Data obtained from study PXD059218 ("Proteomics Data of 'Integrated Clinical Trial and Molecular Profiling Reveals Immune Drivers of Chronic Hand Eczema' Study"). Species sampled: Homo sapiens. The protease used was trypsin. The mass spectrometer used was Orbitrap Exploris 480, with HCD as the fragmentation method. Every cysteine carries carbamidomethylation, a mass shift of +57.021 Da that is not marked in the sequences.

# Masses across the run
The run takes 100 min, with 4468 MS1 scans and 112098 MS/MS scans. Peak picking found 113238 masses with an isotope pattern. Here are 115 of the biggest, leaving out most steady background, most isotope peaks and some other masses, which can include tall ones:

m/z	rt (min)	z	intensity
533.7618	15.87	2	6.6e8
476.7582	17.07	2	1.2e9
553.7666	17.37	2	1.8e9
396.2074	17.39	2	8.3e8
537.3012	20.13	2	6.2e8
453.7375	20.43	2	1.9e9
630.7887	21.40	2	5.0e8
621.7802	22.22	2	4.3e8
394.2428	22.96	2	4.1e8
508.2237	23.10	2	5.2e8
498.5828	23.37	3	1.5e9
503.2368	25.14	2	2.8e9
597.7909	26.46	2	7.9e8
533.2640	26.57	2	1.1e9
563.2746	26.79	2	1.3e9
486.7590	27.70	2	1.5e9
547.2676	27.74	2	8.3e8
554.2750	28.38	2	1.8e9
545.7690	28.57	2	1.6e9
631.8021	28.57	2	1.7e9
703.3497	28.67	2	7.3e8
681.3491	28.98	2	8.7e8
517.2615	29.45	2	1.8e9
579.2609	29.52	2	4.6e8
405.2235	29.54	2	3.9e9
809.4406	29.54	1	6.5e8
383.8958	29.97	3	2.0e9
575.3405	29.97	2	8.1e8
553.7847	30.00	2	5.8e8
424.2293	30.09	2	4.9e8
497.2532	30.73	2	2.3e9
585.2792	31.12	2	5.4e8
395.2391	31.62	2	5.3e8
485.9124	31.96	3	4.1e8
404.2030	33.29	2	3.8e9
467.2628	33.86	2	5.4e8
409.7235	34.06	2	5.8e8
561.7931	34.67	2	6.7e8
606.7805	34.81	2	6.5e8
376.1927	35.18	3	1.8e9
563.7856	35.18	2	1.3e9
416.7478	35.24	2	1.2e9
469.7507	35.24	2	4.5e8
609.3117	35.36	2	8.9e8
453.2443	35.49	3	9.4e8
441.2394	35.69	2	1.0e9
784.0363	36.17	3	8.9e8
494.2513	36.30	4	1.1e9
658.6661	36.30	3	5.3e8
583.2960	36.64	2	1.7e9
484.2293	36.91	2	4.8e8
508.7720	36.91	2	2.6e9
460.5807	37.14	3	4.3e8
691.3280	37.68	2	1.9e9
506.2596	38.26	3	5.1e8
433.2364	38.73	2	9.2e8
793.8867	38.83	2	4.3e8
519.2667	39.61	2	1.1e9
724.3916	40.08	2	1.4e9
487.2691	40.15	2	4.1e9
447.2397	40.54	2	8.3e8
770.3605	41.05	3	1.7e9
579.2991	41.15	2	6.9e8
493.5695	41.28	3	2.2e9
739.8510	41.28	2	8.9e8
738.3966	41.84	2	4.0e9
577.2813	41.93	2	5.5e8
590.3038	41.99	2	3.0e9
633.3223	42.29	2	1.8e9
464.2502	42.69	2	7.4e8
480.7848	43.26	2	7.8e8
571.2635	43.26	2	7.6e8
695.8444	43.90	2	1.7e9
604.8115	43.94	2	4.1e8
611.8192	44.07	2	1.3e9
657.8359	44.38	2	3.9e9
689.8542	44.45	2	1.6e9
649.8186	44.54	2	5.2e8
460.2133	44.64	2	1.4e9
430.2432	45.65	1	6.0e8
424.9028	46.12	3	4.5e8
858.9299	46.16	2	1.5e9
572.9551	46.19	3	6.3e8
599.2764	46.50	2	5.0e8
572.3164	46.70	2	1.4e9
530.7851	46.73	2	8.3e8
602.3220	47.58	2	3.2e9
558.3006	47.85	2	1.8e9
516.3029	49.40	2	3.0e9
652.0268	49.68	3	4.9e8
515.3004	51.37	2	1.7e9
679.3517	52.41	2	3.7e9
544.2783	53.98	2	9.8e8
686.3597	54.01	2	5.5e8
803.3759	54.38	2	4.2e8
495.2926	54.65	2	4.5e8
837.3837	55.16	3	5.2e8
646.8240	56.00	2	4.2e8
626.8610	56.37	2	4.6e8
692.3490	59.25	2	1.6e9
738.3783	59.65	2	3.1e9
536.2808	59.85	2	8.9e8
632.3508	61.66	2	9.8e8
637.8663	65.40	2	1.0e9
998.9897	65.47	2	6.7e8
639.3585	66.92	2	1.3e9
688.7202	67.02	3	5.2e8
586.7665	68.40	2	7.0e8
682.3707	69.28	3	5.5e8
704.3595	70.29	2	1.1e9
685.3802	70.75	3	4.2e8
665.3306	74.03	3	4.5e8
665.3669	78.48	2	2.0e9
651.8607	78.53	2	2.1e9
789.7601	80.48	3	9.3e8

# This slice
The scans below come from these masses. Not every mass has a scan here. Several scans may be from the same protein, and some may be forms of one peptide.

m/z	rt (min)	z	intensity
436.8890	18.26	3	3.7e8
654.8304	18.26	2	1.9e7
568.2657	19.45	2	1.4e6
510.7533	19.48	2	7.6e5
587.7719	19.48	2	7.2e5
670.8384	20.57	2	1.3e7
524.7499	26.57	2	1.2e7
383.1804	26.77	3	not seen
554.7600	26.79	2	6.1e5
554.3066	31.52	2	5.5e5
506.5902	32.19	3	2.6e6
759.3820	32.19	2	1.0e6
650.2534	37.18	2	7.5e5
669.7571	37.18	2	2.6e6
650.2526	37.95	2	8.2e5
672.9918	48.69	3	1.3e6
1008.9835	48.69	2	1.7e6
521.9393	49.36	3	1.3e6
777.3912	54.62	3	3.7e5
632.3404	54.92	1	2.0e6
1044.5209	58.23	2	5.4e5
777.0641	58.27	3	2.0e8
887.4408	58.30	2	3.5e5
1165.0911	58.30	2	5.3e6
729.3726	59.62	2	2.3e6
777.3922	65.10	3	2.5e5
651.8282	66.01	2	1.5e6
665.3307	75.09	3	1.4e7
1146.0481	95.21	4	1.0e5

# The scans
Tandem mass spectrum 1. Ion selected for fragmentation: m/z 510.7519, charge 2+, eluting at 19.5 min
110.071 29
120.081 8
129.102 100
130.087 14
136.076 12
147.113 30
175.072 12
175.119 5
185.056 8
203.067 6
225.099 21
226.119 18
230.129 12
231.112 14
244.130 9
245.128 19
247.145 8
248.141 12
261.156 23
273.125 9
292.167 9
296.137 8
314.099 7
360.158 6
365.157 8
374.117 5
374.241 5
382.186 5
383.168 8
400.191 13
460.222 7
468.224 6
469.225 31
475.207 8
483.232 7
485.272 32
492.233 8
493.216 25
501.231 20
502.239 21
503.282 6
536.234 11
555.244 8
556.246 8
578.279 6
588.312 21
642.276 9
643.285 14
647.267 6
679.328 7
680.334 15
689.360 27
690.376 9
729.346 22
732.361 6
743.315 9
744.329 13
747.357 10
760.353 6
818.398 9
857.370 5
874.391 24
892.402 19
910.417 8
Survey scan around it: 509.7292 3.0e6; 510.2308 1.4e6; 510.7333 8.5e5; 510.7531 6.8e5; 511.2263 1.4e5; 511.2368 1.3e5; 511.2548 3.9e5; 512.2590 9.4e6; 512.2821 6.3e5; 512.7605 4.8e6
Peak labels: 129.10 (y1-H2O); 130.09 (y1-NH3); 136.08 (Y immonium); 147.11 (y1); 244.13 (y2-NH3); 261.16 (y2); 292.17 (b2); 374.24 (y3); 485.27 (y4); 502.24 (parent-NH3^2); 536.23 (b4); 647.27 (b5); 729.35 (y6); 732.36 (a6); 760.35 (b6); 857.37 (b7-NH3); 874.39 (b7); 892.40 (y7)
Top candidate: KYEDE(-h2o)INK
Certainty: 0.55
Competing matches: KYED(-h2o)EINK (0.20); KYE(-h2o)DEINK (0.15)
The fragments leave the site open.
From: Keratin, type II cytoskeletal 1 (KRT1, P04264) (or a close relative)

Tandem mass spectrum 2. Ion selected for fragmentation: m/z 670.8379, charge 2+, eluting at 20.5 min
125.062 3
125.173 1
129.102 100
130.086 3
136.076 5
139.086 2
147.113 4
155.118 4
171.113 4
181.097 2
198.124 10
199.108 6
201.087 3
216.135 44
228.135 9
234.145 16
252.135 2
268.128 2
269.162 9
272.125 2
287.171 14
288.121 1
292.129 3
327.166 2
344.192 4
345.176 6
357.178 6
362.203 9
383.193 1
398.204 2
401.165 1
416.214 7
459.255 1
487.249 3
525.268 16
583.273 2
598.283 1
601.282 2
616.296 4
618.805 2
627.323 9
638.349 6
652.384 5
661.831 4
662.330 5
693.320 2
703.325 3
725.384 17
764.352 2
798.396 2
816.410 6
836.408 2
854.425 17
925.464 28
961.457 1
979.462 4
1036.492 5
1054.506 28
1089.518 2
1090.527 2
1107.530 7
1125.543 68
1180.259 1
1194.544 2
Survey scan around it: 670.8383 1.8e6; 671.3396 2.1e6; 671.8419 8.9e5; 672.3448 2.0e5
Peak labels: 129.10 (y1-H2O); 130.09 (y1-NH3); 136.08 (Y immonium); 147.11 (y1); 198.12 (b2-H2O); 199.11 (b2-NH3); 201.09 (internal AE); 216.14 (b2); 234.15 (y2); 269.16 (b3-H2O); 272.13 (internal AEA); 287.17 (b3); 288.12 (internal AES); 292.13 (internal YQ); 344.19 (y3-H2O); 345.18 (y3-NH3); 362.20 (y3); 398.20 (b4-H2O); 401.17 (internal AEAE); 416.21 (b4); 459.26 (a5); 487.25 (b5); 525.27 (y4); 598.28 (b6-H2O); 616.30 (b6); 618.81 (y11-NH3^2); 627.32 (y11^2); 638.35 (y5); 661.83 (parent-H2O^2); 662.33 (parent-NH3^2); 703.33 (b7); 725.38 (y6); 798.40 (b8-H2O); 816.41 (b8); 836.41 (y7-H2O); 854.43 (y7); 925.46 (y8); 961.46 (b9-H2O); 1036.49 (y9-H2O); 1054.51 (y9); 1089.52 (b10-H2O); 1107.53 (b10); 1125.54 (y10)
Top candidate: SKAEAESLYQSK
Certainty: 0.99
Competing matches: nothing close
From: Keratin, type II cytoskeletal 1 (KRT1, P04264) (or a close relative)

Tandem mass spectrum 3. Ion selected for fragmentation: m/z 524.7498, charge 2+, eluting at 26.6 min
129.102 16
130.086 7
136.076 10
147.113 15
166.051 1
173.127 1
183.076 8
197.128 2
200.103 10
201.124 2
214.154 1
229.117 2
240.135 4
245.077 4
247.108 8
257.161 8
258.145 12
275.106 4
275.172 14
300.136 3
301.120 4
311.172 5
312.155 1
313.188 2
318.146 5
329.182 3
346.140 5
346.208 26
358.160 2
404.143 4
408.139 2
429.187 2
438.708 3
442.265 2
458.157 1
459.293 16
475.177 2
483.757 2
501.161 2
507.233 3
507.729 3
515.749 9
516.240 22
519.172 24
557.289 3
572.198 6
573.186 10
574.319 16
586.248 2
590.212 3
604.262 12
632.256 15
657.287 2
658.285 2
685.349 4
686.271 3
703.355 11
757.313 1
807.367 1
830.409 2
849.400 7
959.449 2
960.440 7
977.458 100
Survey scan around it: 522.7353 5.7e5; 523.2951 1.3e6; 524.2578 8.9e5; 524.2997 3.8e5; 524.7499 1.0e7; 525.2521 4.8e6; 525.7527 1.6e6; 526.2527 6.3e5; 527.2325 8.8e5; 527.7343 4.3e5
Peak labels: 129.10 (y1-H2O); 130.09 (y1-NH3); 136.08 (Y immonium); 147.11 (y1); 166.05 (b2-NH3); 183.08 (b2); 200.10 (internal AQ); 201.12 (internal DI-CO); 229.12 (internal DI); 245.08 (internal ED); 257.16 (y2-H2O); 258.15 (y2-NH3); 275.17 (y2); 313.19 (internal IAQ); 318.15 (a3); 329.18 (y3-NH3); 346.14 (b3); 346.21 (y3); 358.16 (internal EDI); 404.14 (internal Q(-nh3)YE); 408.14 (internal YED); 442.27 (y4-NH3); 458.16 (b4-NH3); 459.29 (y4); 475.18 (b4); 515.75 (parent-H2O^2); 516.24 (parent-NH3^2); 519.17 (internal Q(-nh3)YED); 557.29 (y5-NH3); 572.20 (b5-H2O); 573.19 (b5-NH3); 574.32 (y5); 590.21 (b5); 685.35 (y6-H2O); 686.27 (b6-NH3); 849.40 (y7-NH3); 959.45 (y8-H2O); 960.44 (y8-NH3); 977.46 (y8)
Top candidate: AQ(-nh3)YEDIAQK
Certainty: 0.35
Competing matches: nothing close
From: Keratin, type II cytoskeletal 1 (KRT1, P04264) (or a close relative), if the peptide is right

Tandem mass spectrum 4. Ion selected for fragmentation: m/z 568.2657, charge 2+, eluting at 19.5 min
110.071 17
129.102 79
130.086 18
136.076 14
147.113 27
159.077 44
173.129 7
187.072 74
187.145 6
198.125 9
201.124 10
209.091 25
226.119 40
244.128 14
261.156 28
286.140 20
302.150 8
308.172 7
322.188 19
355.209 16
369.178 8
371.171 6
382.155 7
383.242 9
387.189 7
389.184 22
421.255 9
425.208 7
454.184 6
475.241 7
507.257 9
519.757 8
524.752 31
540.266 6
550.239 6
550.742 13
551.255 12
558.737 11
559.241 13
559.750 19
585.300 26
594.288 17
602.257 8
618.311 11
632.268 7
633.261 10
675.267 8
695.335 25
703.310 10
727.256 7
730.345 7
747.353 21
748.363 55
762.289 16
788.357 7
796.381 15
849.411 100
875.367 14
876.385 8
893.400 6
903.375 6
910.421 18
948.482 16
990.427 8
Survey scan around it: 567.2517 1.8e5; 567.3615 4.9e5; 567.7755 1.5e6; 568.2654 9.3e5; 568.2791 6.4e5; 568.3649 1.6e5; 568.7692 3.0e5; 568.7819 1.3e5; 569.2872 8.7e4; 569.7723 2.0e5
Peak labels: 129.10 (y1-H2O); 130.09 (y1-NH3); 136.08 (Y immonium); 147.11 (y1); 198.13 (a2); 209.09 (b2-NH3); 226.12 (b2); 244.13 (y2-NH3); 261.16 (y2); 371.17 (b3-H2O); 389.18 (b3); 519.76 (y8^2); 559.75 (parent-NH3^2); 618.31 (y5); 633.26 (b5); 747.35 (y6); 762.29 (b6); 875.37 (b7); 893.40 (y7-NH3); 910.42 (y7)
Top candidate: N(-nh3)KYEDEINK
Certainty: 0.90
Competing matches: nothing close
From: Keratin, type II cytoskeletal 1 (KRT1, P04264) (or a close relative)

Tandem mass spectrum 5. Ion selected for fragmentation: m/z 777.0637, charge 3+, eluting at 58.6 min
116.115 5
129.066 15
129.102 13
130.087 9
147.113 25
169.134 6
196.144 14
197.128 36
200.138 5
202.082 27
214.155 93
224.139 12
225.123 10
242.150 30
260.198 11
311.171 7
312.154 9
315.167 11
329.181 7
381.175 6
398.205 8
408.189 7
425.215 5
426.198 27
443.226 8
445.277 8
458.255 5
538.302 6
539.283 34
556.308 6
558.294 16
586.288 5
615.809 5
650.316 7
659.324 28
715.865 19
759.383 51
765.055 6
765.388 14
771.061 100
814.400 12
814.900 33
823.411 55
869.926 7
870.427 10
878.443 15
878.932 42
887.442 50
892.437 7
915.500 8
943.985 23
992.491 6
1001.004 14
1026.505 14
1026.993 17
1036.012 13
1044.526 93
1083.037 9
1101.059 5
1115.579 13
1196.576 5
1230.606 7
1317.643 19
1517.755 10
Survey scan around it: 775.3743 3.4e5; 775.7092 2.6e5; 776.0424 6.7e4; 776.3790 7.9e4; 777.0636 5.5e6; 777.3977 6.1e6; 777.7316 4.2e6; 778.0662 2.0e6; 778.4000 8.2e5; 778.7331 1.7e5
Peak labels: 129.10 (y1-H2O); 130.09 (y1-NH3); 147.11 (y1); 202.08 (internal SN); 214.16 (a2); 224.14 (b2-H2O); 225.12 (b2-NH3); 242.15 (b2); 260.20 (y2); 311.17 (b3-H2O); 312.15 (b3-NH3); 315.17 (internal ISN); 329.18 (b3); 425.22 (b4-H2O); 426.20 (b4-NH3); 443.23 (b4); 445.28 (y4); 458.26 (y8^2); 538.30 (b5-H2O); 539.28 (b5-NH3); 556.31 (b5); 558.29 (y10^2); 615.81 (y11^2); 650.32 (y12-H2O^2); 659.32 (y12^2); 715.87 (y13^2); 759.38 (y14^2); 771.06 (parent-H2O^3); 814.40 (y15-H2O^2); 814.90 (y15-NH3^2); 823.41 (y15^2); 869.93 (b16-NH3^2); 870.43 (b16-NH3^2 iso1); 878.44 (b16^2); 878.93 (y16-NH3^2); 887.44 (y16^2); 915.50 (y8); 943.99 (y17^2); 992.49 (y18-NH3^2); 1001.00 (y18^2); 1026.99 (b19-NH3^2); 1036.01 (y19-NH3^2); 1083.04 (b20-H2O^2); 1101.06 (y20^2); 1115.58 (y10); 1230.61 (y11); 1317.64 (y12); 1517.76 (y14)
Top candidate: QISNLQQSISDAEQRGENALK
Certainty: 0.99
Competing matches: nothing close
From: Keratin, type II cytoskeletal 1 (KRT1, P04264) (or a close relative)

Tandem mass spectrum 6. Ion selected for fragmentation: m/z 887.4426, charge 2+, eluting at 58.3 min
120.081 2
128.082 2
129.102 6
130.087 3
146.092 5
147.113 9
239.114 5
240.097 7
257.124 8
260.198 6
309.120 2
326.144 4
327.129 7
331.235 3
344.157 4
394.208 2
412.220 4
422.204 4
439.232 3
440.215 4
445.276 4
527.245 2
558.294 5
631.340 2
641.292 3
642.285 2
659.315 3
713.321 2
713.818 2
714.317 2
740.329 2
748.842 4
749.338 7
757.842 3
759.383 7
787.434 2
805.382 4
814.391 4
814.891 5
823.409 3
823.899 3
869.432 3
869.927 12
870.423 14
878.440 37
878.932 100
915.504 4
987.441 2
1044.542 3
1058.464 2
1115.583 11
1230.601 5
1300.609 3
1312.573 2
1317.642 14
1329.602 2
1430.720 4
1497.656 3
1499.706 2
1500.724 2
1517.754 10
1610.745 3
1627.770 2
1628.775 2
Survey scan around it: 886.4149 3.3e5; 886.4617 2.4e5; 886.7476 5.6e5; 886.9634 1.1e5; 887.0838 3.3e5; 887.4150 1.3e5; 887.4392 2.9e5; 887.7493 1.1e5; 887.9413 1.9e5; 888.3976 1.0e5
Relative to scan 5, this peptide measures about 555.30 Da lighter. The peaks in common include scan 5's y10, y10^2, y11, y12, y12^2, y14, y14^2 and y15^2.
Peak labels: 129.10 (y1-H2O); 130.09 (y1-NH3); 147.11 (y1); 239.11 (b2-H2O); 240.10 (b2-NH3); 257.12 (b2); 260.20 (y2); 326.14 (b3-H2O); 327.13 (b3-NH3); 331.24 (y3); 344.16 (b3); 439.23 (b4-H2O); 440.22 (b4-NH3); 445.28 (y4); 527.25 (b5-NH3); 558.29 (y10^2); 631.34 (y6); 641.29 (b6-H2O); 659.32 (y12^2); 713.82 (b13-NH3^2); 714.32 (b13-NH3^2 iso1); 748.84 (b14-H2O^2); 749.34 (b14-NH3^2); 757.84 (b14^2); 759.38 (y14^2); 787.43 (y7); 805.38 (b15-H2O^2); 814.39 (b15^2); 814.89 (y15-NH3^2); 823.41 (y15^2); 878.44 (parent-H2O^2); 878.93 (parent-NH3^2); 915.50 (y8); 987.44 (b9); 1044.54 (y9); 1115.58 (y10); 1230.60 (y11); 1300.61 (y12-NH3); 1312.57 (b12-NH3); 1317.64 (y12); 1329.60 (b12); 1430.72 (y13); 1497.66 (b14-NH3); 1500.72 (y14-NH3); 1517.75 (y14); 1610.75 (b15-NH3); 1627.77 (b15); 1628.78 (y15-NH3)
Top candidate: QQSISDAEQRGENALK
Certainty: 0.99
Competing matches: nothing close
From: Keratin, type II cytoskeletal 1 (KRT1, P04264) (or a close relative)

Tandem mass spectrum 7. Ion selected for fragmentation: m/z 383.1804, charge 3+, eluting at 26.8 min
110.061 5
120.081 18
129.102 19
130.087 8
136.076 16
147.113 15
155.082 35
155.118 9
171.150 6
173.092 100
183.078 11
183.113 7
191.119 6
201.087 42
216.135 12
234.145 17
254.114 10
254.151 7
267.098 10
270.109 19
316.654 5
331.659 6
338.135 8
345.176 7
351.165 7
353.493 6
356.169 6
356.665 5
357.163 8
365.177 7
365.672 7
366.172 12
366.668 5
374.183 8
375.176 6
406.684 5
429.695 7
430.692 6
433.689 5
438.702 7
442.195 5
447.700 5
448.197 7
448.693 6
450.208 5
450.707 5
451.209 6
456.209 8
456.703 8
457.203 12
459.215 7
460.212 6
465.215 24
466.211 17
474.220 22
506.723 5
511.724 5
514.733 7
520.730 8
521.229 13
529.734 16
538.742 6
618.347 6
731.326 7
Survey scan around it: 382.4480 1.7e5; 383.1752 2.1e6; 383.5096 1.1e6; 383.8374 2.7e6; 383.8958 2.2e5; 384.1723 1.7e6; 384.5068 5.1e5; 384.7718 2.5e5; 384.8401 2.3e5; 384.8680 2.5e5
Peak labels: 129.10 (y1-H2O); 130.09 (y1-NH3); 136.08 (Y immonium); 147.11 (y1); 173.09 (a2); 183.08 (b2-H2O); 201.09 (b2); 216.14 (y2-H2O); 234.15 (y2); 254.11 (b3-H2O); 345.18 (y3-NH3); 429.70 (y7-H2O^2); 438.70 (y7^2); 465.22 (y8-H2O^2); 474.22 (y8^2); 529.73 (y9-H2O^2); 538.74 (y9^2)
Top candidate: AEAESLYQSK plus a sodium ion in place of a proton (+21.982 Da), site not determined
Certainty: 0.90
Competing matches: nothing close
From: Keratin, type II cytoskeletal 1 (KRT1, P04264) (or a close relative)

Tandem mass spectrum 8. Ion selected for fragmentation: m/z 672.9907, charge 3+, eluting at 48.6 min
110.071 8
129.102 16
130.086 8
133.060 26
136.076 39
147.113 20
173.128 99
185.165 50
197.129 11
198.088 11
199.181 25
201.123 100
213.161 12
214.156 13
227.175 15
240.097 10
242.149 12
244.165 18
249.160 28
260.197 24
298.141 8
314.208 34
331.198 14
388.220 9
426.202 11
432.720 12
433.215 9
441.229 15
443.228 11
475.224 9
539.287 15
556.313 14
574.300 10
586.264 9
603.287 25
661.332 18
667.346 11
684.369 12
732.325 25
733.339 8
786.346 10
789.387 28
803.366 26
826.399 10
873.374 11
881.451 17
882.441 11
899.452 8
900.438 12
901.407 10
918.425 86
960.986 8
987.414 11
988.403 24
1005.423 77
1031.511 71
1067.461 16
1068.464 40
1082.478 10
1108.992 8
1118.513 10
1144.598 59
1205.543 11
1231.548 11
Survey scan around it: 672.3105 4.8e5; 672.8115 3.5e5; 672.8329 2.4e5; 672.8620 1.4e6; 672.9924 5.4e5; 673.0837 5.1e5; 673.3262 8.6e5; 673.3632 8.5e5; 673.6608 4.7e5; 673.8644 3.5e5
Relative to scan 5, the neutral mass is about 312.22 Da lighter. The peaks in common include scan 5's b2, b4 and b5. Shifted by that mass: scan 5's y4 to 133.06 (y1 here), y8 to 603.29 (y5 here), y10 to 803.37 (y7 here), y12 to 1005.42 (y9 here), y14 to 1205.54 (y11 here).
Peak labels: 133.06 (y1); 214.16 (a2); 242.15 (b2); 426.20 (b4-NH3); 443.23 (b4); 475.22 (y4); 539.29 (b5-NH3); 556.31 (b5); 586.26 (y5-NH3); 603.29 (y5); 667.35 (b6-NH3); 684.37 (b6); 732.33 (y6); 786.35 (y7-NH3); 803.37 (y7); 881.45 (b8-H2O); 882.44 (b8-NH3); 899.45 (b8); 987.41 (y9-H2O); 988.40 (y9-NH3); 1005.42 (y9); 1118.51 (y10); 1205.54 (y11)
Top candidate: QISNLQQSISDAEQRGEN
Certainty: 0.99
Competing matches: nothing close
From: Keratin, type II cytoskeletal 1 (KRT1, P04264) (or a close relative)

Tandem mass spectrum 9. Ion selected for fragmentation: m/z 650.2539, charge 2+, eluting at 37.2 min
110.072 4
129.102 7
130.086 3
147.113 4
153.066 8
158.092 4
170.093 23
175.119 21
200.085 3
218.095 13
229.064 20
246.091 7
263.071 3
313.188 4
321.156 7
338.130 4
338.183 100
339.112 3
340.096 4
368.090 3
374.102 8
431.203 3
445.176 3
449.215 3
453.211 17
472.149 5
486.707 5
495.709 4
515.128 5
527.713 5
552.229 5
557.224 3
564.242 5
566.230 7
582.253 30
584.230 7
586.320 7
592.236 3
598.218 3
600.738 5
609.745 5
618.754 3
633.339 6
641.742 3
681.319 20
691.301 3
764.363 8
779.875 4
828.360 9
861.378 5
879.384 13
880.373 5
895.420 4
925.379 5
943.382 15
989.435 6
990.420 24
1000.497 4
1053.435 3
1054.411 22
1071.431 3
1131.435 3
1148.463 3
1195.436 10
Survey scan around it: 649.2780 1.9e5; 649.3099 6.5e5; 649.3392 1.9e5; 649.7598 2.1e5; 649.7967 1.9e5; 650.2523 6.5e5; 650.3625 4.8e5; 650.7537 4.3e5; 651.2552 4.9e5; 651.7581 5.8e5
Peak labels: 158.09 (y1-NH3); 175.12 (y1); 229.06 (b2); 263.07 (internal DM(ox)); 321.16 (y2-NH3); 338.18 (y2); 339.11 (b3-H2O); 340.10 (b3-NH3); 453.21 (y3); 472.15 (b4); 527.71 (y8-NH3^2); 564.24 (y4-H2O); 582.25 (y4); 641.74 (parent-NH3^2); 681.32 (y5); 764.36 (y6-CH4SO); 828.36 (y6); 879.38 (y7-CH4SO); 925.38 (y7-H2O); 943.38 (y7); 1053.44 (y8-H2O); 1054.41 (y8-NH3)
Top candidate: N(-nh3)MQDM(ox)VEDYR
Certainty: 0.60
Competing matches: NMQ(-nh3)DM(ox)VEDYR (0.15)
The fragments leave the site open.
From: Keratin, type II cytoskeletal 1 (KRT1, P04264) (or a close relative), if the peptide is right

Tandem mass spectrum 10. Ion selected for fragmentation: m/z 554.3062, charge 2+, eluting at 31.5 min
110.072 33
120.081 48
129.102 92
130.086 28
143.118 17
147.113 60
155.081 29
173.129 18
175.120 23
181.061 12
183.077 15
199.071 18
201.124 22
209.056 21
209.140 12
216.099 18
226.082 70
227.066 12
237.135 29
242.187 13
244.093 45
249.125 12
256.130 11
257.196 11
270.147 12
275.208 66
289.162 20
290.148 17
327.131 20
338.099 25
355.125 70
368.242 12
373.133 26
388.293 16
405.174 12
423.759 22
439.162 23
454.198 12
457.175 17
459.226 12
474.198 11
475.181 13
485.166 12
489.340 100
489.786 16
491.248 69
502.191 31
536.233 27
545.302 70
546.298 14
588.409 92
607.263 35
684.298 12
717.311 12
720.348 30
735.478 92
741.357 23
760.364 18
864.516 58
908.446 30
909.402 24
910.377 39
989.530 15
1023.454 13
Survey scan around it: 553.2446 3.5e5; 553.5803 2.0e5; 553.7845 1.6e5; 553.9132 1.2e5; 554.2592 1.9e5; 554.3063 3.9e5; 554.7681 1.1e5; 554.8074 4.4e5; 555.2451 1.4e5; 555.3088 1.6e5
Peak labels: 120.08 (F immonium); 129.10 (y1-H2O); 130.09 (y1-NH3); 147.11 (y1); 173.13 (internal VT-CO); 201.12 (internal VT); 216.10 (a2); 226.08 (b2-H2O); 227.07 (b2-NH3); 242.19 (internal LK); 244.09 (b2); 257.20 (y2-H2O); 275.21 (y2); 355.13 (b3-H2O); 368.24 (y6^2); 373.13 (b3); 388.29 (y3); 423.76 (y7-H2O^2); 489.34 (y4); 489.79 (y8^2); 502.19 (b4-H2O); 545.30 (parent-H2O^2); 588.41 (y5); 735.48 (y6); 864.52 (y7)
Top candidate: ENEFVTLKK
Certainty: 0.50
Competing matches: ENEFVTIKK (0.50)
The I/L forms fit the peaks equally well.
From: Keratin, type II cytoskeletal 1 (KRT1, P04264) (or a close relative)

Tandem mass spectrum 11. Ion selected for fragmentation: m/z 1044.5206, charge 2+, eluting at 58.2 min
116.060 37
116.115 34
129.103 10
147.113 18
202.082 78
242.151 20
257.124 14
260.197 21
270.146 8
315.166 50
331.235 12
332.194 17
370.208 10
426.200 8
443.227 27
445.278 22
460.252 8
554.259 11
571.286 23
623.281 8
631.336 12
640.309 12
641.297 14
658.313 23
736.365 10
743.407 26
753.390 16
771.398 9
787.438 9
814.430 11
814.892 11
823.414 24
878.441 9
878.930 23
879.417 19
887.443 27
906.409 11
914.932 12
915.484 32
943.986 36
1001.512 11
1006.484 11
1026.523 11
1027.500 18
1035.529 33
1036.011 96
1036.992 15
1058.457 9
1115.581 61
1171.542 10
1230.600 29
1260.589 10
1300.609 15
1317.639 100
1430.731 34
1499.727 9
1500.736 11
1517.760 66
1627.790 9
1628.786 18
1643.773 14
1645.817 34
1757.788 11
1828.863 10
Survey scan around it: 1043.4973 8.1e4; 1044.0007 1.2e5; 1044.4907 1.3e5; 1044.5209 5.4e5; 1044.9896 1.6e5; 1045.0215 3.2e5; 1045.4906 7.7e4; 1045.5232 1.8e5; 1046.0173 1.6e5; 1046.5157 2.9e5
Against scan 5, this peptide measures about 241.14 Da lighter. Recurring here: scan 5's y4, y10, y11, y12, y14, y15^2, y16^2 and y17^2. Shifted by that mass: that scan's b4 to 202.08 (b2 here), b5 to 315.17 (b3 here).
Peak labels: 129.10 (y1-H2O); 147.11 (y1); 202.08 (b2); 242.15 (internal LQ); 257.12 (internal QQ); 260.20 (y2); 315.17 (b3); 331.24 (y3); 370.21 (internal LQQ); 426.20 (b4-NH3); 443.23 (b4); 445.28 (y4); 554.26 (b5-NH3); 571.29 (b5); 631.34 (y6); 640.31 (b6-H2O); 641.30 (b6-NH3); 658.31 (b6); 743.41 (a7); 753.39 (b7-H2O); 771.40 (b7); 787.44 (y7); 814.89 (y15-NH3^2); 823.41 (y15^2); 878.44 (y16-H2O^2); 878.93 (y16-NH3^2); 879.42 (b16^2); 887.44 (y16^2); 906.41 (b17-NH3^2); 914.93 (b17^2); 943.99 (y17^2); 1026.52 (y9-H2O); 1035.53 (parent-H2O^2); 1036.01 (parent-NH3^2); 1115.58 (y10); 1230.60 (y11); 1300.61 (y12-NH3); 1317.64 (y12); 1430.73 (y13); 1499.73 (y14-H2O); 1500.74 (y14-NH3); 1517.76 (y14); 1627.79 (y15-H2O); 1628.79 (y15-NH3); 1643.77 (b15); 1645.82 (y15); 1757.79 (b16); 1828.86 (b17)
Top candidate: SNLQQSISDAEQRGENALK
Certainty: 0.99
Competing matches: nothing close
From: Keratin, type II cytoskeletal 1 (KRT1, P04264) (or a close relative)

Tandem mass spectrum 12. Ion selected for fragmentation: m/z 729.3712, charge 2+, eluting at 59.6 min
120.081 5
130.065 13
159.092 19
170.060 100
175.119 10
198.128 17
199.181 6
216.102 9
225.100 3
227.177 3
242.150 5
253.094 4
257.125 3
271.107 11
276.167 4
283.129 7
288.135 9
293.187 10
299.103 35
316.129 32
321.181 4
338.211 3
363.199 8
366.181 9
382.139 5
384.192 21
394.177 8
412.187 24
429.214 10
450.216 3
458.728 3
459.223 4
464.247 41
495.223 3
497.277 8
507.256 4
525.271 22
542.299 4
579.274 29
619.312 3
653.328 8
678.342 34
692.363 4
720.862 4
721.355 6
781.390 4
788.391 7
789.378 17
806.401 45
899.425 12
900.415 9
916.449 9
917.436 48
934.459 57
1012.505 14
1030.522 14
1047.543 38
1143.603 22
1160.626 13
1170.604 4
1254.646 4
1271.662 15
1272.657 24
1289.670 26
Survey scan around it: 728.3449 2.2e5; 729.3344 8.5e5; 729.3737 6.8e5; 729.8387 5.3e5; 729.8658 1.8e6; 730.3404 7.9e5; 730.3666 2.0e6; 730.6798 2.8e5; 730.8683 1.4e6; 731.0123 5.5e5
Peak labels: nothing assigned
Top candidate: no confident match

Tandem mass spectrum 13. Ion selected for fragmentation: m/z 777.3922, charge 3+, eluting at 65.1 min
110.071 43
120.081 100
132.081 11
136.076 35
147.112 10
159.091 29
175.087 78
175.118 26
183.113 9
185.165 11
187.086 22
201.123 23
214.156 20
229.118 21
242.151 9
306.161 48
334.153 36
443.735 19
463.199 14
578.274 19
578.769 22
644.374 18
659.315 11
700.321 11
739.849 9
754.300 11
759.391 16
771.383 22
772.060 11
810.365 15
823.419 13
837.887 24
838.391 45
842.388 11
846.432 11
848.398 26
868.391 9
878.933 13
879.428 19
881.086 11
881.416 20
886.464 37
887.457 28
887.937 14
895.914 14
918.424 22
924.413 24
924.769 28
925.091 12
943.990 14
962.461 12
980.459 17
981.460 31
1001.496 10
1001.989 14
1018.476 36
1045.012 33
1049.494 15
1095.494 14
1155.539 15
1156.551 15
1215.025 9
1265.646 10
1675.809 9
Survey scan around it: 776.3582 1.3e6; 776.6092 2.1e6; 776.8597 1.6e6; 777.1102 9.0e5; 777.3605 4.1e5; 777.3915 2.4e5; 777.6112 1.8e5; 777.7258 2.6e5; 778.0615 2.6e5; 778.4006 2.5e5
Against scan 5, this peptide measures about 0.99 Da heavier. Shared peaks include that scan's b2, y1, y12^2, y14^2, y15^2, y16^2 and y17^2. Shifted by that mass, divided by the ion's charge: scan 5's b16^2 to 878.93, y18^2 to 1001.50.
Peak labels: 147.11 (y1); 214.16 (a2); 242.15 (b2); 659.32 (y12^2); 759.39 (y14^2); 771.38 (parent-H2O^3); 823.42 (y15^2); 878.93 (b16^2); 879.43 (b16^2 iso1); 887.46 (y16^2); 943.99 (y17^2); 1001.50 (y18^2); 1001.99 (y18^2 iso1); 1045.01 (y19^2)
Top candidate: QISN(deam)LQQSISDAEQRGENALK
Certainty: 0.75
Competing matches: QISNLQ(deam)QSISDAEQRGENALK (0.05)
The fragments leave the site open.
From: Keratin, type II cytoskeletal 1 (KRT1, P04264) (or a close relative), if the peptide is right

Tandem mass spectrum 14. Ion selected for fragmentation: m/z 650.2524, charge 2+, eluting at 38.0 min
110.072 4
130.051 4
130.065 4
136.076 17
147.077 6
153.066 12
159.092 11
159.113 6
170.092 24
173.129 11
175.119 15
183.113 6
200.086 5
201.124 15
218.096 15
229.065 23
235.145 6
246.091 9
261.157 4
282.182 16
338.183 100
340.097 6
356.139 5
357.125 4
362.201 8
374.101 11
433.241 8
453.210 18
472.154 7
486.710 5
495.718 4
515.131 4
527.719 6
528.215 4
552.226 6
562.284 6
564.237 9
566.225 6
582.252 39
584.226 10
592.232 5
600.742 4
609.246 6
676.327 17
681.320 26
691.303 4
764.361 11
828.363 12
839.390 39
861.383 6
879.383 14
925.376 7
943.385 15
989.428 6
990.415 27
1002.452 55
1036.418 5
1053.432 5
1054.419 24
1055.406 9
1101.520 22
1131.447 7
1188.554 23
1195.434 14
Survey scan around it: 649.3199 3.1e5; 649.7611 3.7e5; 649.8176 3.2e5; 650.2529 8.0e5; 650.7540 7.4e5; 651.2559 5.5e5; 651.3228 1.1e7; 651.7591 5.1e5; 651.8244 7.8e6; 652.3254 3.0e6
Peak labels: nothing assigned
Top candidate: unknown

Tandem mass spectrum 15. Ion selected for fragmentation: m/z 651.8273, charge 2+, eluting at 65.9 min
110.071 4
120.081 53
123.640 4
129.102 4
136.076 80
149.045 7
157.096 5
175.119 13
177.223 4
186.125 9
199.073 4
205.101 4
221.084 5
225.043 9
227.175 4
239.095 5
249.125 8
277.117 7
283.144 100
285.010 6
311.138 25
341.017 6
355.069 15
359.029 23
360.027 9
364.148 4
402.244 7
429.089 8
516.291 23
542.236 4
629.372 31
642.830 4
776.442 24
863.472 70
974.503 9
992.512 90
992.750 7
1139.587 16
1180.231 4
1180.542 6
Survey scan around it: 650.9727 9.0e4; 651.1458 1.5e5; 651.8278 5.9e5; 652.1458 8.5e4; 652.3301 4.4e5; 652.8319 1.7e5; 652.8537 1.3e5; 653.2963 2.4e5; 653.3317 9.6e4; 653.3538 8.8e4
Peak labels: 120.08 (F immonium); 136.08 (Y immonium); 175.12 (y1); 249.13 (internal FE-CO); 277.12 (internal FE); 283.14 (a2); 311.14 (b2); 364.15 (internal FES); 402.24 (y3); 516.29 (y4); 629.37 (y5); 642.83 (parent-H2O^2); 776.44 (y6); 863.47 (y7); 974.50 (y8-H2O); 992.51 (y8); 1139.59 (y9)
Top candidate: YFESFINNLR
Certainty: 0.99
Competing matches: nothing close
From: Keratin, type II cytoskeletal 1 (KRT1, P04264) (or a close relative)

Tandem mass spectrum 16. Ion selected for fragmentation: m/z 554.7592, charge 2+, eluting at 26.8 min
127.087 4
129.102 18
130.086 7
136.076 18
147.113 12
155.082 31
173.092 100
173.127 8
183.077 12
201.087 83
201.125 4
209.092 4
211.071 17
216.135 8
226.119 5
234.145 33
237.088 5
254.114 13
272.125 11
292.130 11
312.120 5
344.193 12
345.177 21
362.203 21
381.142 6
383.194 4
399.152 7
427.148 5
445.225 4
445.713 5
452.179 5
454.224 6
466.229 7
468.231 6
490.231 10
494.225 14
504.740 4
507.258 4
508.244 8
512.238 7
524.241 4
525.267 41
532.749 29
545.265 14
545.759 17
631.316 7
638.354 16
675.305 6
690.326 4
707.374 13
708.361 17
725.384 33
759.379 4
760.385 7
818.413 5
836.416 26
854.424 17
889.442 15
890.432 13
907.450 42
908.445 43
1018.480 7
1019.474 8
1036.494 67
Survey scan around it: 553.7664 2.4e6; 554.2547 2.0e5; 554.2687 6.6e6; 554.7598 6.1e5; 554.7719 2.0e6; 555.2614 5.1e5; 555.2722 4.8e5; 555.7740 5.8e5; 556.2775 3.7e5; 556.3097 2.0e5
Peak labels: nothing assigned
Top candidate: unassigned

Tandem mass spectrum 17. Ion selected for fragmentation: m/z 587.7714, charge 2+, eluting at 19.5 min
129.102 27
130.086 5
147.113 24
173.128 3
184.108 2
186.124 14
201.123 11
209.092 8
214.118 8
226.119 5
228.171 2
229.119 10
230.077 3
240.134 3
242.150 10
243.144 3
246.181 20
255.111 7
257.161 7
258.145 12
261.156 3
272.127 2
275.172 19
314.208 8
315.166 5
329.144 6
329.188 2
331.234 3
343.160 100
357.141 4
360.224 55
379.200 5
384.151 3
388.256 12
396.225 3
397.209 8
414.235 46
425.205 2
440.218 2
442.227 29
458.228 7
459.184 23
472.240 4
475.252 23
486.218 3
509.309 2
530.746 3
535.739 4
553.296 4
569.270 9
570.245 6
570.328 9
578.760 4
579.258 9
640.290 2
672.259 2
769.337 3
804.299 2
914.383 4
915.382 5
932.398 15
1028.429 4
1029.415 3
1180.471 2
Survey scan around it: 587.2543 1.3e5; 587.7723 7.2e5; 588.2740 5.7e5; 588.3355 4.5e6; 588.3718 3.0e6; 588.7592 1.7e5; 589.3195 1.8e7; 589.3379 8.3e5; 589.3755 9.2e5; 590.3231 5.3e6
Peak labels: 129.10 (y1-H2O); 130.09 (y1-NH3); 147.11 (y1); 226.12 (b2-NH3); 243.14 (b2); 261.16 (y2); 530.75 (y8^2); 578.76 (parent-H2O^2); 579.26 (parent-NH3^2); 640.29 (y5); 672.26 (b5); 769.34 (y6); 914.38 (b7); 915.38 (y7-NH3); 932.40 (y7); 1028.43 (b8)
Top candidate: NKYEDEINK, carrying a sodium ion in place of a proton (+21.982 Da) at an undetermined site
Certainty: 0.40
Competing matches: nothing close
From: Keratin, type II cytoskeletal 1 (KRT1, P04264) (or a close relative), if the peptide is right

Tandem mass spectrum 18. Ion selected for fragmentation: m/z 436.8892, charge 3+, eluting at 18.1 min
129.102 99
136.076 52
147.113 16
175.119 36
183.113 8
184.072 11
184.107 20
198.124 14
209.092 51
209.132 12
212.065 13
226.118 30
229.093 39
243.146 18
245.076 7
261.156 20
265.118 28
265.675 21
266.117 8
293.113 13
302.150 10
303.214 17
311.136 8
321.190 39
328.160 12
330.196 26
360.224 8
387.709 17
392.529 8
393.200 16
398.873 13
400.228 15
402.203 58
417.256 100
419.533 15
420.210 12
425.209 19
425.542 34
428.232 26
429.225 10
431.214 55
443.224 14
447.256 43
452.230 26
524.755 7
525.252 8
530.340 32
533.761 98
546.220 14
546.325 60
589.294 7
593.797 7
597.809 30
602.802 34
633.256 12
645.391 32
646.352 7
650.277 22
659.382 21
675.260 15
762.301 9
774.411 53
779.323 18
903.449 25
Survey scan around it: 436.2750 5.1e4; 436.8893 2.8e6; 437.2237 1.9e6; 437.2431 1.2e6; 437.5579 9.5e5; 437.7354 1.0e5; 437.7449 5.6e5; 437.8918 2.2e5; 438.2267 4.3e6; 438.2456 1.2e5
Peak labels: 136.08 (Y immonium); 175.12 (y1); 209.13 (y3^2); 226.12 (b2-NH3); 243.15 (b2); 245.08 (internal ED); 265.12 (internal YE-CO); 265.68 (y4^2); 293.11 (internal YE); 303.21 (y2); 321.19 (y5-H2O^2); 330.20 (y5^2); 387.71 (y6^2); 398.87 (y9^3); 400.23 (y3-NH3); 417.26 (y3); 431.21 (parent-NH3^3); 443.22 (y7-H2O^2); 452.23 (y7^2); 524.76 (y8-H2O^2); 525.25 (y8-NH3^2); 530.34 (y4); 533.76 (y8^2); 589.29 (y9-NH3^2); 597.81 (y9^2); 633.26 (b5-NH3); 650.28 (b5); 659.38 (y5); 762.30 (b6-NH3); 774.41 (y6); 779.32 (b6); 903.45 (y7)
Top candidate: NKYEDEINKR
Certainty: 0.99
Competing matches: nothing close
From: Keratin, type II cytoskeletal 1 (KRT1, P04264) (or a close relative)
Apparently also in the isolation window: NNVVSVNK [z=2] - 147.11 (y1); 229.09 (b2); 261.16 (y2); 328.16 (b3); 360.22 (y3); 447.26 (y4); 546.33 (y5); 645.39 (y6)

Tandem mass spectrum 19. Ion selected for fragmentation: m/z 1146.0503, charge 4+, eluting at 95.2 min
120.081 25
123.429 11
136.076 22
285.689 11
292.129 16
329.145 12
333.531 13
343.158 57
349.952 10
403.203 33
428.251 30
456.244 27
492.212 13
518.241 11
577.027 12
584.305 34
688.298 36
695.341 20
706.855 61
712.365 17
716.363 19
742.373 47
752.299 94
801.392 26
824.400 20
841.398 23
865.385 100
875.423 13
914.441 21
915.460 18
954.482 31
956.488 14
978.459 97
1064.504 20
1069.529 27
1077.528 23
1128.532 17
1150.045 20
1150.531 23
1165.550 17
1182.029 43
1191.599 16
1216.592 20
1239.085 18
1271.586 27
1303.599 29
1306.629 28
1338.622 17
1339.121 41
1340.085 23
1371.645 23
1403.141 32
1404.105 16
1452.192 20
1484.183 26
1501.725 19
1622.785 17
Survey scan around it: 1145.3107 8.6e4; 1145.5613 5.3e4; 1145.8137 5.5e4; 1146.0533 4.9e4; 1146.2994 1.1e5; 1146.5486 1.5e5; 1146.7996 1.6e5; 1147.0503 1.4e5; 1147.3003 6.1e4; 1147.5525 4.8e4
Peak labels: 120.08 (F immonium); 136.08 (Y immonium); 292.13 (internal YQ); 329.15 (internal QAE); 343.16 (b3); 403.20 (y3); 428.25 (a4); 456.24 (b4); 492.21 (internal YQAE); 518.24 (y4); 584.31 (b5); 688.30 (y6-CH4SO); 695.34 (b6-NH3); 712.37 (b6); 752.30 (y6); 801.39 (y7-CH4SO); 841.40 (b7); 865.39 (y7); 954.48 (b8); 978.46 (y8); 1069.53 (b9); 1077.53 (y9); 1182.03 (y20^2); 1191.60 (y10); 1216.59 (b10); 1338.62 (y23^2); 1339.12 (y23^2 iso1); 1484.18 (y25^2); 1501.73 (b13)
Top candidate: LDNLQQEIDFLTALYQAELSQMQTQISETNVILSM(ox)DNNR with a potassium ion in place of a proton (+37.956 Da); the site is not settled
Certainty: 0.90
Competing matches: nothing close
From: Keratin, type II cytoskeletal 1 (KRT1, P04264) (or a close relative)

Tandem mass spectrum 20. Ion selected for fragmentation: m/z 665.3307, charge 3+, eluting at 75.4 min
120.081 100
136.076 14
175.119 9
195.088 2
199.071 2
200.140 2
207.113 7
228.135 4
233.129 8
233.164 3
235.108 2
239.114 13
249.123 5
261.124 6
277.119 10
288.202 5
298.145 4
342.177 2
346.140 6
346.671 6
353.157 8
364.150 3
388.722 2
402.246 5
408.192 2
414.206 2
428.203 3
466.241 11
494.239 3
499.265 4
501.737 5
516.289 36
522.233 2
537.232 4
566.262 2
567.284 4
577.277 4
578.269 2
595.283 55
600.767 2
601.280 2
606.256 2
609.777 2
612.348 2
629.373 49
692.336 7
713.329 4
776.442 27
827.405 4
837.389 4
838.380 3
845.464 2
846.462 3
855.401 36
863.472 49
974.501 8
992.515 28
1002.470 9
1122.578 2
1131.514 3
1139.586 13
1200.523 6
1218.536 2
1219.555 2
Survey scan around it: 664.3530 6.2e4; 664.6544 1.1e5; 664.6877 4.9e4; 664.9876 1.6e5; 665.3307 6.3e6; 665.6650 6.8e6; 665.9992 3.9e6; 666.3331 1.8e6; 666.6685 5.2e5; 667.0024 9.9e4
Relative to scan 15, the neutral mass is about 691.33 Da heavier. The peaks in common include scan 15's y1, y3, y4, y5, y6, y7, y8 and y9. Moved by the same mass: scan 15's b2 to 1002.47 (b8 here).
Peak labels: 120.08 (F immonium); 136.08 (Y immonium); 175.12 (y1); 200.14 (internal NL-CO); 207.11 (internal SF-CO); 228.14 (internal NL); 233.13 (internal PY-CO); 235.11 (internal SF); 239.11 (b2); 249.12 (internal FE-CO); 261.12 (internal PY); 277.12 (internal FE); 288.20 (y2); 298.15 (b5^2); 342.18 (internal INN); 346.14 (internal FES-H2O); 346.67 (b6^2); 353.16 (b3); 364.15 (internal FES); 388.72 (y6^2); 402.25 (y3); 408.19 (internal PYF); 428.20 (b7^2); 466.24 (b4); 494.24 (internal HNLE); 499.27 (y4-NH3); 501.74 (b8^2); 516.29 (y4); 537.23 (internal EPYF); 566.26 (b9^2); 567.28 (a5); 577.28 (b5-H2O); 595.28 (b5); 600.77 (b10-H2O^2); 609.78 (b10^2); 612.35 (y5-NH3); 629.37 (y5); 692.34 (b6); 776.44 (y6); 827.41 (a7); 837.39 (b7-H2O); 838.38 (b7-NH3); 845.46 (y7-H2O); 855.40 (b7); 863.47 (y7); 974.50 (y8-H2O); 992.52 (y8); 1002.47 (b8); 1131.51 (b9); 1139.59 (y9); 1200.52 (b10-H2O); 1218.54 (b10)
Top candidate: THNLEPYFESFINNLR
Certainty: 0.99
Competing matches: nothing close
From: Keratin, type II cytoskeletal 1 (KRT1, P04264) (or a close relative)

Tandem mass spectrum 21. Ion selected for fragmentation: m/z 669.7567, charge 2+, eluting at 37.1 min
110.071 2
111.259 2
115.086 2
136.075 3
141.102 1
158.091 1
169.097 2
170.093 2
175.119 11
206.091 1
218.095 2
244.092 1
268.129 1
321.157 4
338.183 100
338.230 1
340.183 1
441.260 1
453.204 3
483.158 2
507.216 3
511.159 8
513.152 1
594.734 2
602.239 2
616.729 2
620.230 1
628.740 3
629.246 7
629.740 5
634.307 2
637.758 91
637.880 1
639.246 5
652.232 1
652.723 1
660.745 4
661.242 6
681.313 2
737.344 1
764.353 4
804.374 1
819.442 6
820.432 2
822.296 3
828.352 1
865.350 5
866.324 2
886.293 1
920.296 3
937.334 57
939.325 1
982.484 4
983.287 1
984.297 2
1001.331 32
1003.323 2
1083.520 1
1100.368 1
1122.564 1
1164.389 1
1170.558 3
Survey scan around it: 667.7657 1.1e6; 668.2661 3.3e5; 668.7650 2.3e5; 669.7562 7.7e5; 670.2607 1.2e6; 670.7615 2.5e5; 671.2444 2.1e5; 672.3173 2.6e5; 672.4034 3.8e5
Peak labels: 136.08 (Y immonium); 158.09 (y1-NH3); 175.12 (y1); 218.10 (a2); 321.16 (y2-NH3); 338.18 (y2); 453.20 (y3); 483.16 (a4); 511.16 (b4); 637.76 (parent-CH4SO^2); 660.75 (parent-H2O^2); 661.24 (parent-NH3^2); 681.31 (y5); 764.35 (y6-CH4SO); 828.35 (y6); 886.29 (b7); 937.33 (b8-CH4SO); 984.30 (b8-NH3); 1001.33 (b8); 1164.39 (b9)
Top candidate: NMQDM(ox)VEDYR + a sodium ion in place of a proton (+21.982 Da) (site open)
Certainty: 0.90
Competing matches: nothing close
From: Keratin, type II cytoskeletal 1 (KRT1, P04264) (or a close relative)

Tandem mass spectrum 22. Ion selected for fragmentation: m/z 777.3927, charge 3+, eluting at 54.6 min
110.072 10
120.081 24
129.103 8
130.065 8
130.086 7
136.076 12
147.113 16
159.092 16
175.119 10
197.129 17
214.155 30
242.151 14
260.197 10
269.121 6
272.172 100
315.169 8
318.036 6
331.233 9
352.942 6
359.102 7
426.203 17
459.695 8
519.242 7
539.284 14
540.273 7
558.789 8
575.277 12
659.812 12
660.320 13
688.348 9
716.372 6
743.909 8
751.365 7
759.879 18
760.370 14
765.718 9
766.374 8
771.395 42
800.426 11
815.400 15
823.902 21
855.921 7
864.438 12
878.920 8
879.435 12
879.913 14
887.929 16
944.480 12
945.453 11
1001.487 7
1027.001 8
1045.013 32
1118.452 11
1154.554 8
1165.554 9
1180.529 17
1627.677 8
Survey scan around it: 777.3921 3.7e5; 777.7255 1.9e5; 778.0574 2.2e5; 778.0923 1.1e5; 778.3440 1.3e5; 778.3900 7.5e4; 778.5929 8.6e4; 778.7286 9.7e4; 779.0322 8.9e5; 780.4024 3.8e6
Compared with scan 5, this peptide measures about 0.99 Da heavier. The peaks in common include that scan's b2, y1 and y2. Shifted by that mass, divided by the ion's charge: that scan's y10^2 to 558.79, y12^2 to 659.81, y13^2 to 716.37, y14^2 to 759.88, y15^2 to 823.90.
Peak labels: 129.10 (y1-H2O); 130.09 (y1-NH3); 147.11 (y1); 214.16 (a2); 242.15 (b2); 260.20 (y2); 315.17 (internal ISN); 331.23 (y3); 426.20 (b4-NH3); 539.28 (b5-NH3); 558.79 (y10^2); 659.81 (y12^2); 716.37 (y13^2); 751.37 (y14-NH3^2); 759.88 (y14^2); 771.40 (parent-H2O^3); 815.40 (y15-NH3^2); 823.90 (y15^2); 878.92 (y16-H2O^2); 879.44 (y16-NH3^2); 887.93 (y16^2); 944.48 (y17^2); 1001.49 (y18^2); 1027.00 (b19-H2O^2); 1045.01 (y19^2)
Top candidate: QISNLQQSISDAEQRGEN(deam)ALK
Certainty: 0.70
Competing matches: QISNLQQSISDAEQ(deam)RGENALK (0.25)
The fragments leave the site open.
From: Keratin, type II cytoskeletal 1 (KRT1, P04264) (or a close relative)

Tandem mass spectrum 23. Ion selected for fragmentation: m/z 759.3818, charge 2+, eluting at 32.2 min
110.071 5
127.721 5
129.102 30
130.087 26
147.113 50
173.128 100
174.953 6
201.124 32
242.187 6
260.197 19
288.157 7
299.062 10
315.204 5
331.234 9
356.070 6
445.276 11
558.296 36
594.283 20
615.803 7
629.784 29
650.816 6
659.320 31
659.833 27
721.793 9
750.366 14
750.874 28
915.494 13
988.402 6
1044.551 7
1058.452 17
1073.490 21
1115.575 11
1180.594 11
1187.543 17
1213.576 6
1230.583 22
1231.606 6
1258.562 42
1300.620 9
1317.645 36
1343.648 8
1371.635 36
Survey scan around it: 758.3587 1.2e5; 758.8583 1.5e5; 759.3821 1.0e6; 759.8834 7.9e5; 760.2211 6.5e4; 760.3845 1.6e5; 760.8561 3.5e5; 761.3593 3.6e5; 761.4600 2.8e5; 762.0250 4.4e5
Compared with scan 6, this peptide measures about 256.12 Da lighter. Recurring here: that scan's y3, y4, y8, y9, y10, y10^2, y12 and y12^2. Moved by the same mass, divided by the ion's charge: that scan's b12 to 1073.49 (b10 here), b14^2 to 629.78 (b12^2 here), b15 to 1371.64 (b13 here).
Peak labels: 129.10 (y1-H2O); 130.09 (y1-NH3); 147.11 (y1); 173.13 (a2); 201.12 (b2); 242.19 (y2-H2O); 260.20 (y2); 288.16 (b3); 331.23 (y3); 445.28 (y4); 558.30 (y10^2); 615.80 (y11^2); 629.78 (b12^2); 650.82 (y12-NH3^2); 659.32 (y12^2); 750.37 (parent-H2O^2); 750.87 (parent-NH3^2); 915.49 (y8); 1044.55 (y9); 1073.49 (b10); 1115.58 (y10); 1187.54 (b11); 1213.58 (y11-NH3); 1258.56 (b12); 1300.62 (y12-NH3); 1317.65 (y12); 1343.65 (a13); 1371.64 (b13)
Top candidate: SISDAEQRGENALK
Certainty: 0.99
Competing matches: nothing close
From: Keratin, type II cytoskeletal 1 (KRT1, P04264) (or a close relative)

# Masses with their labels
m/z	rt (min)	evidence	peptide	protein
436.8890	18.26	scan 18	NKYEDEINKR	KRT1 (or a close relative)
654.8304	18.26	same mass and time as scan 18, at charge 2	NKYEDEINKR	KRT1 (or a close relative)
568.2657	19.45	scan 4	N(-nh3)KYEDEINK	KRT1 (or a close relative)
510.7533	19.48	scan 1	KYEDE(-h2o)INK (site uncertain)	KRT1 (or a close relative)
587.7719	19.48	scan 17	NKYEDEINK + a sodium ion in place of a proton (+21.982 Da) (site open) (only a guess)	KRT1 (or a close relative), if the peptide is right
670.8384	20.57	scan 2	SKAEAESLYQSK	KRT1 (or a close relative)
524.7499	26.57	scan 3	AQ(-nh3)YEDIAQK (only a guess)	KRT1 (or a close relative), if the peptide is right
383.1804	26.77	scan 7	AEAESLYQSK plus a sodium ion in place of a proton (+21.982 Da), site not determined	KRT1 (or a close relative)
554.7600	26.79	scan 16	unassigned	-
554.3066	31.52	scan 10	ENEFVTLKK (I or L uncertain)	KRT1 (or a close relative)
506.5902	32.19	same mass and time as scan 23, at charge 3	SISDAEQRGENALK	KRT1 (or a close relative)
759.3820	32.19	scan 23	SISDAEQRGENALK	KRT1 (or a close relative)
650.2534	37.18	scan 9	N(-nh3)MQDM(ox)VEDYR (uncertain)	KRT1 (or a close relative), if the peptide is right
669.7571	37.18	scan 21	NMQDM(ox)VEDYR plus a sodium ion in place of a proton (+21.982 Da), site not determined	KRT1 (or a close relative)
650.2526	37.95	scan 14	unassigned	-
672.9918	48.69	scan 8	QISNLQQSISDAEQRGEN	KRT1 (or a close relative)
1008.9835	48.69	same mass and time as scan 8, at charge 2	QISNLQQSISDAEQRGEN	KRT1 (or a close relative)
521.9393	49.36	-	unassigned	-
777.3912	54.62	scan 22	QISNLQQSISDAEQRGEN(deam)ALK (site uncertain)	KRT1 (or a close relative)
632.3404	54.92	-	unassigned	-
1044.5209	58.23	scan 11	SNLQQSISDAEQRGENALK	KRT1 (or a close relative)
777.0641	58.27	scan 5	QISNLQQSISDAEQRGENALK	KRT1 (or a close relative)
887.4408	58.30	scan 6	QQSISDAEQRGENALK	KRT1 (or a close relative)
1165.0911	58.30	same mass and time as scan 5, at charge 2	QISNLQQSISDAEQRGENALK	KRT1 (or a close relative)
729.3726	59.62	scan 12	unassigned	-
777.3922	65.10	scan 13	QISN(deam)LQQSISDAEQRGENALK (uncertain)	KRT1 (or a close relative), if the peptide is right
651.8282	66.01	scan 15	YFESFINNLR	KRT1 (or a close relative)
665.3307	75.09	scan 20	THNLEPYFESFINNLR	KRT1 (or a close relative)
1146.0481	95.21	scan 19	LDNLQQEIDFLTALYQAELSQMQTQISETNVILSM(ox)DNNR and a potassium ion in place of a proton (+37.956 Da), position not fixed by the fragments	KRT1 (or a close relative)

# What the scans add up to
- Scans 1, 2, 4, 5, 6, 7, 8, 10, 11, 15, 18, 19, 20, 21, 22 and 23: 15 peptides of Keratin, type II cytoskeletal 1 (KRT1, P04264). These scans cover residues 224-239, 258-277, 281-289, 305-343, 365-376 and 418-438 of its 644 residues. 4 of the peptides could also come from a close relative. Scans 3, 9, 13 and 17 may belong here too.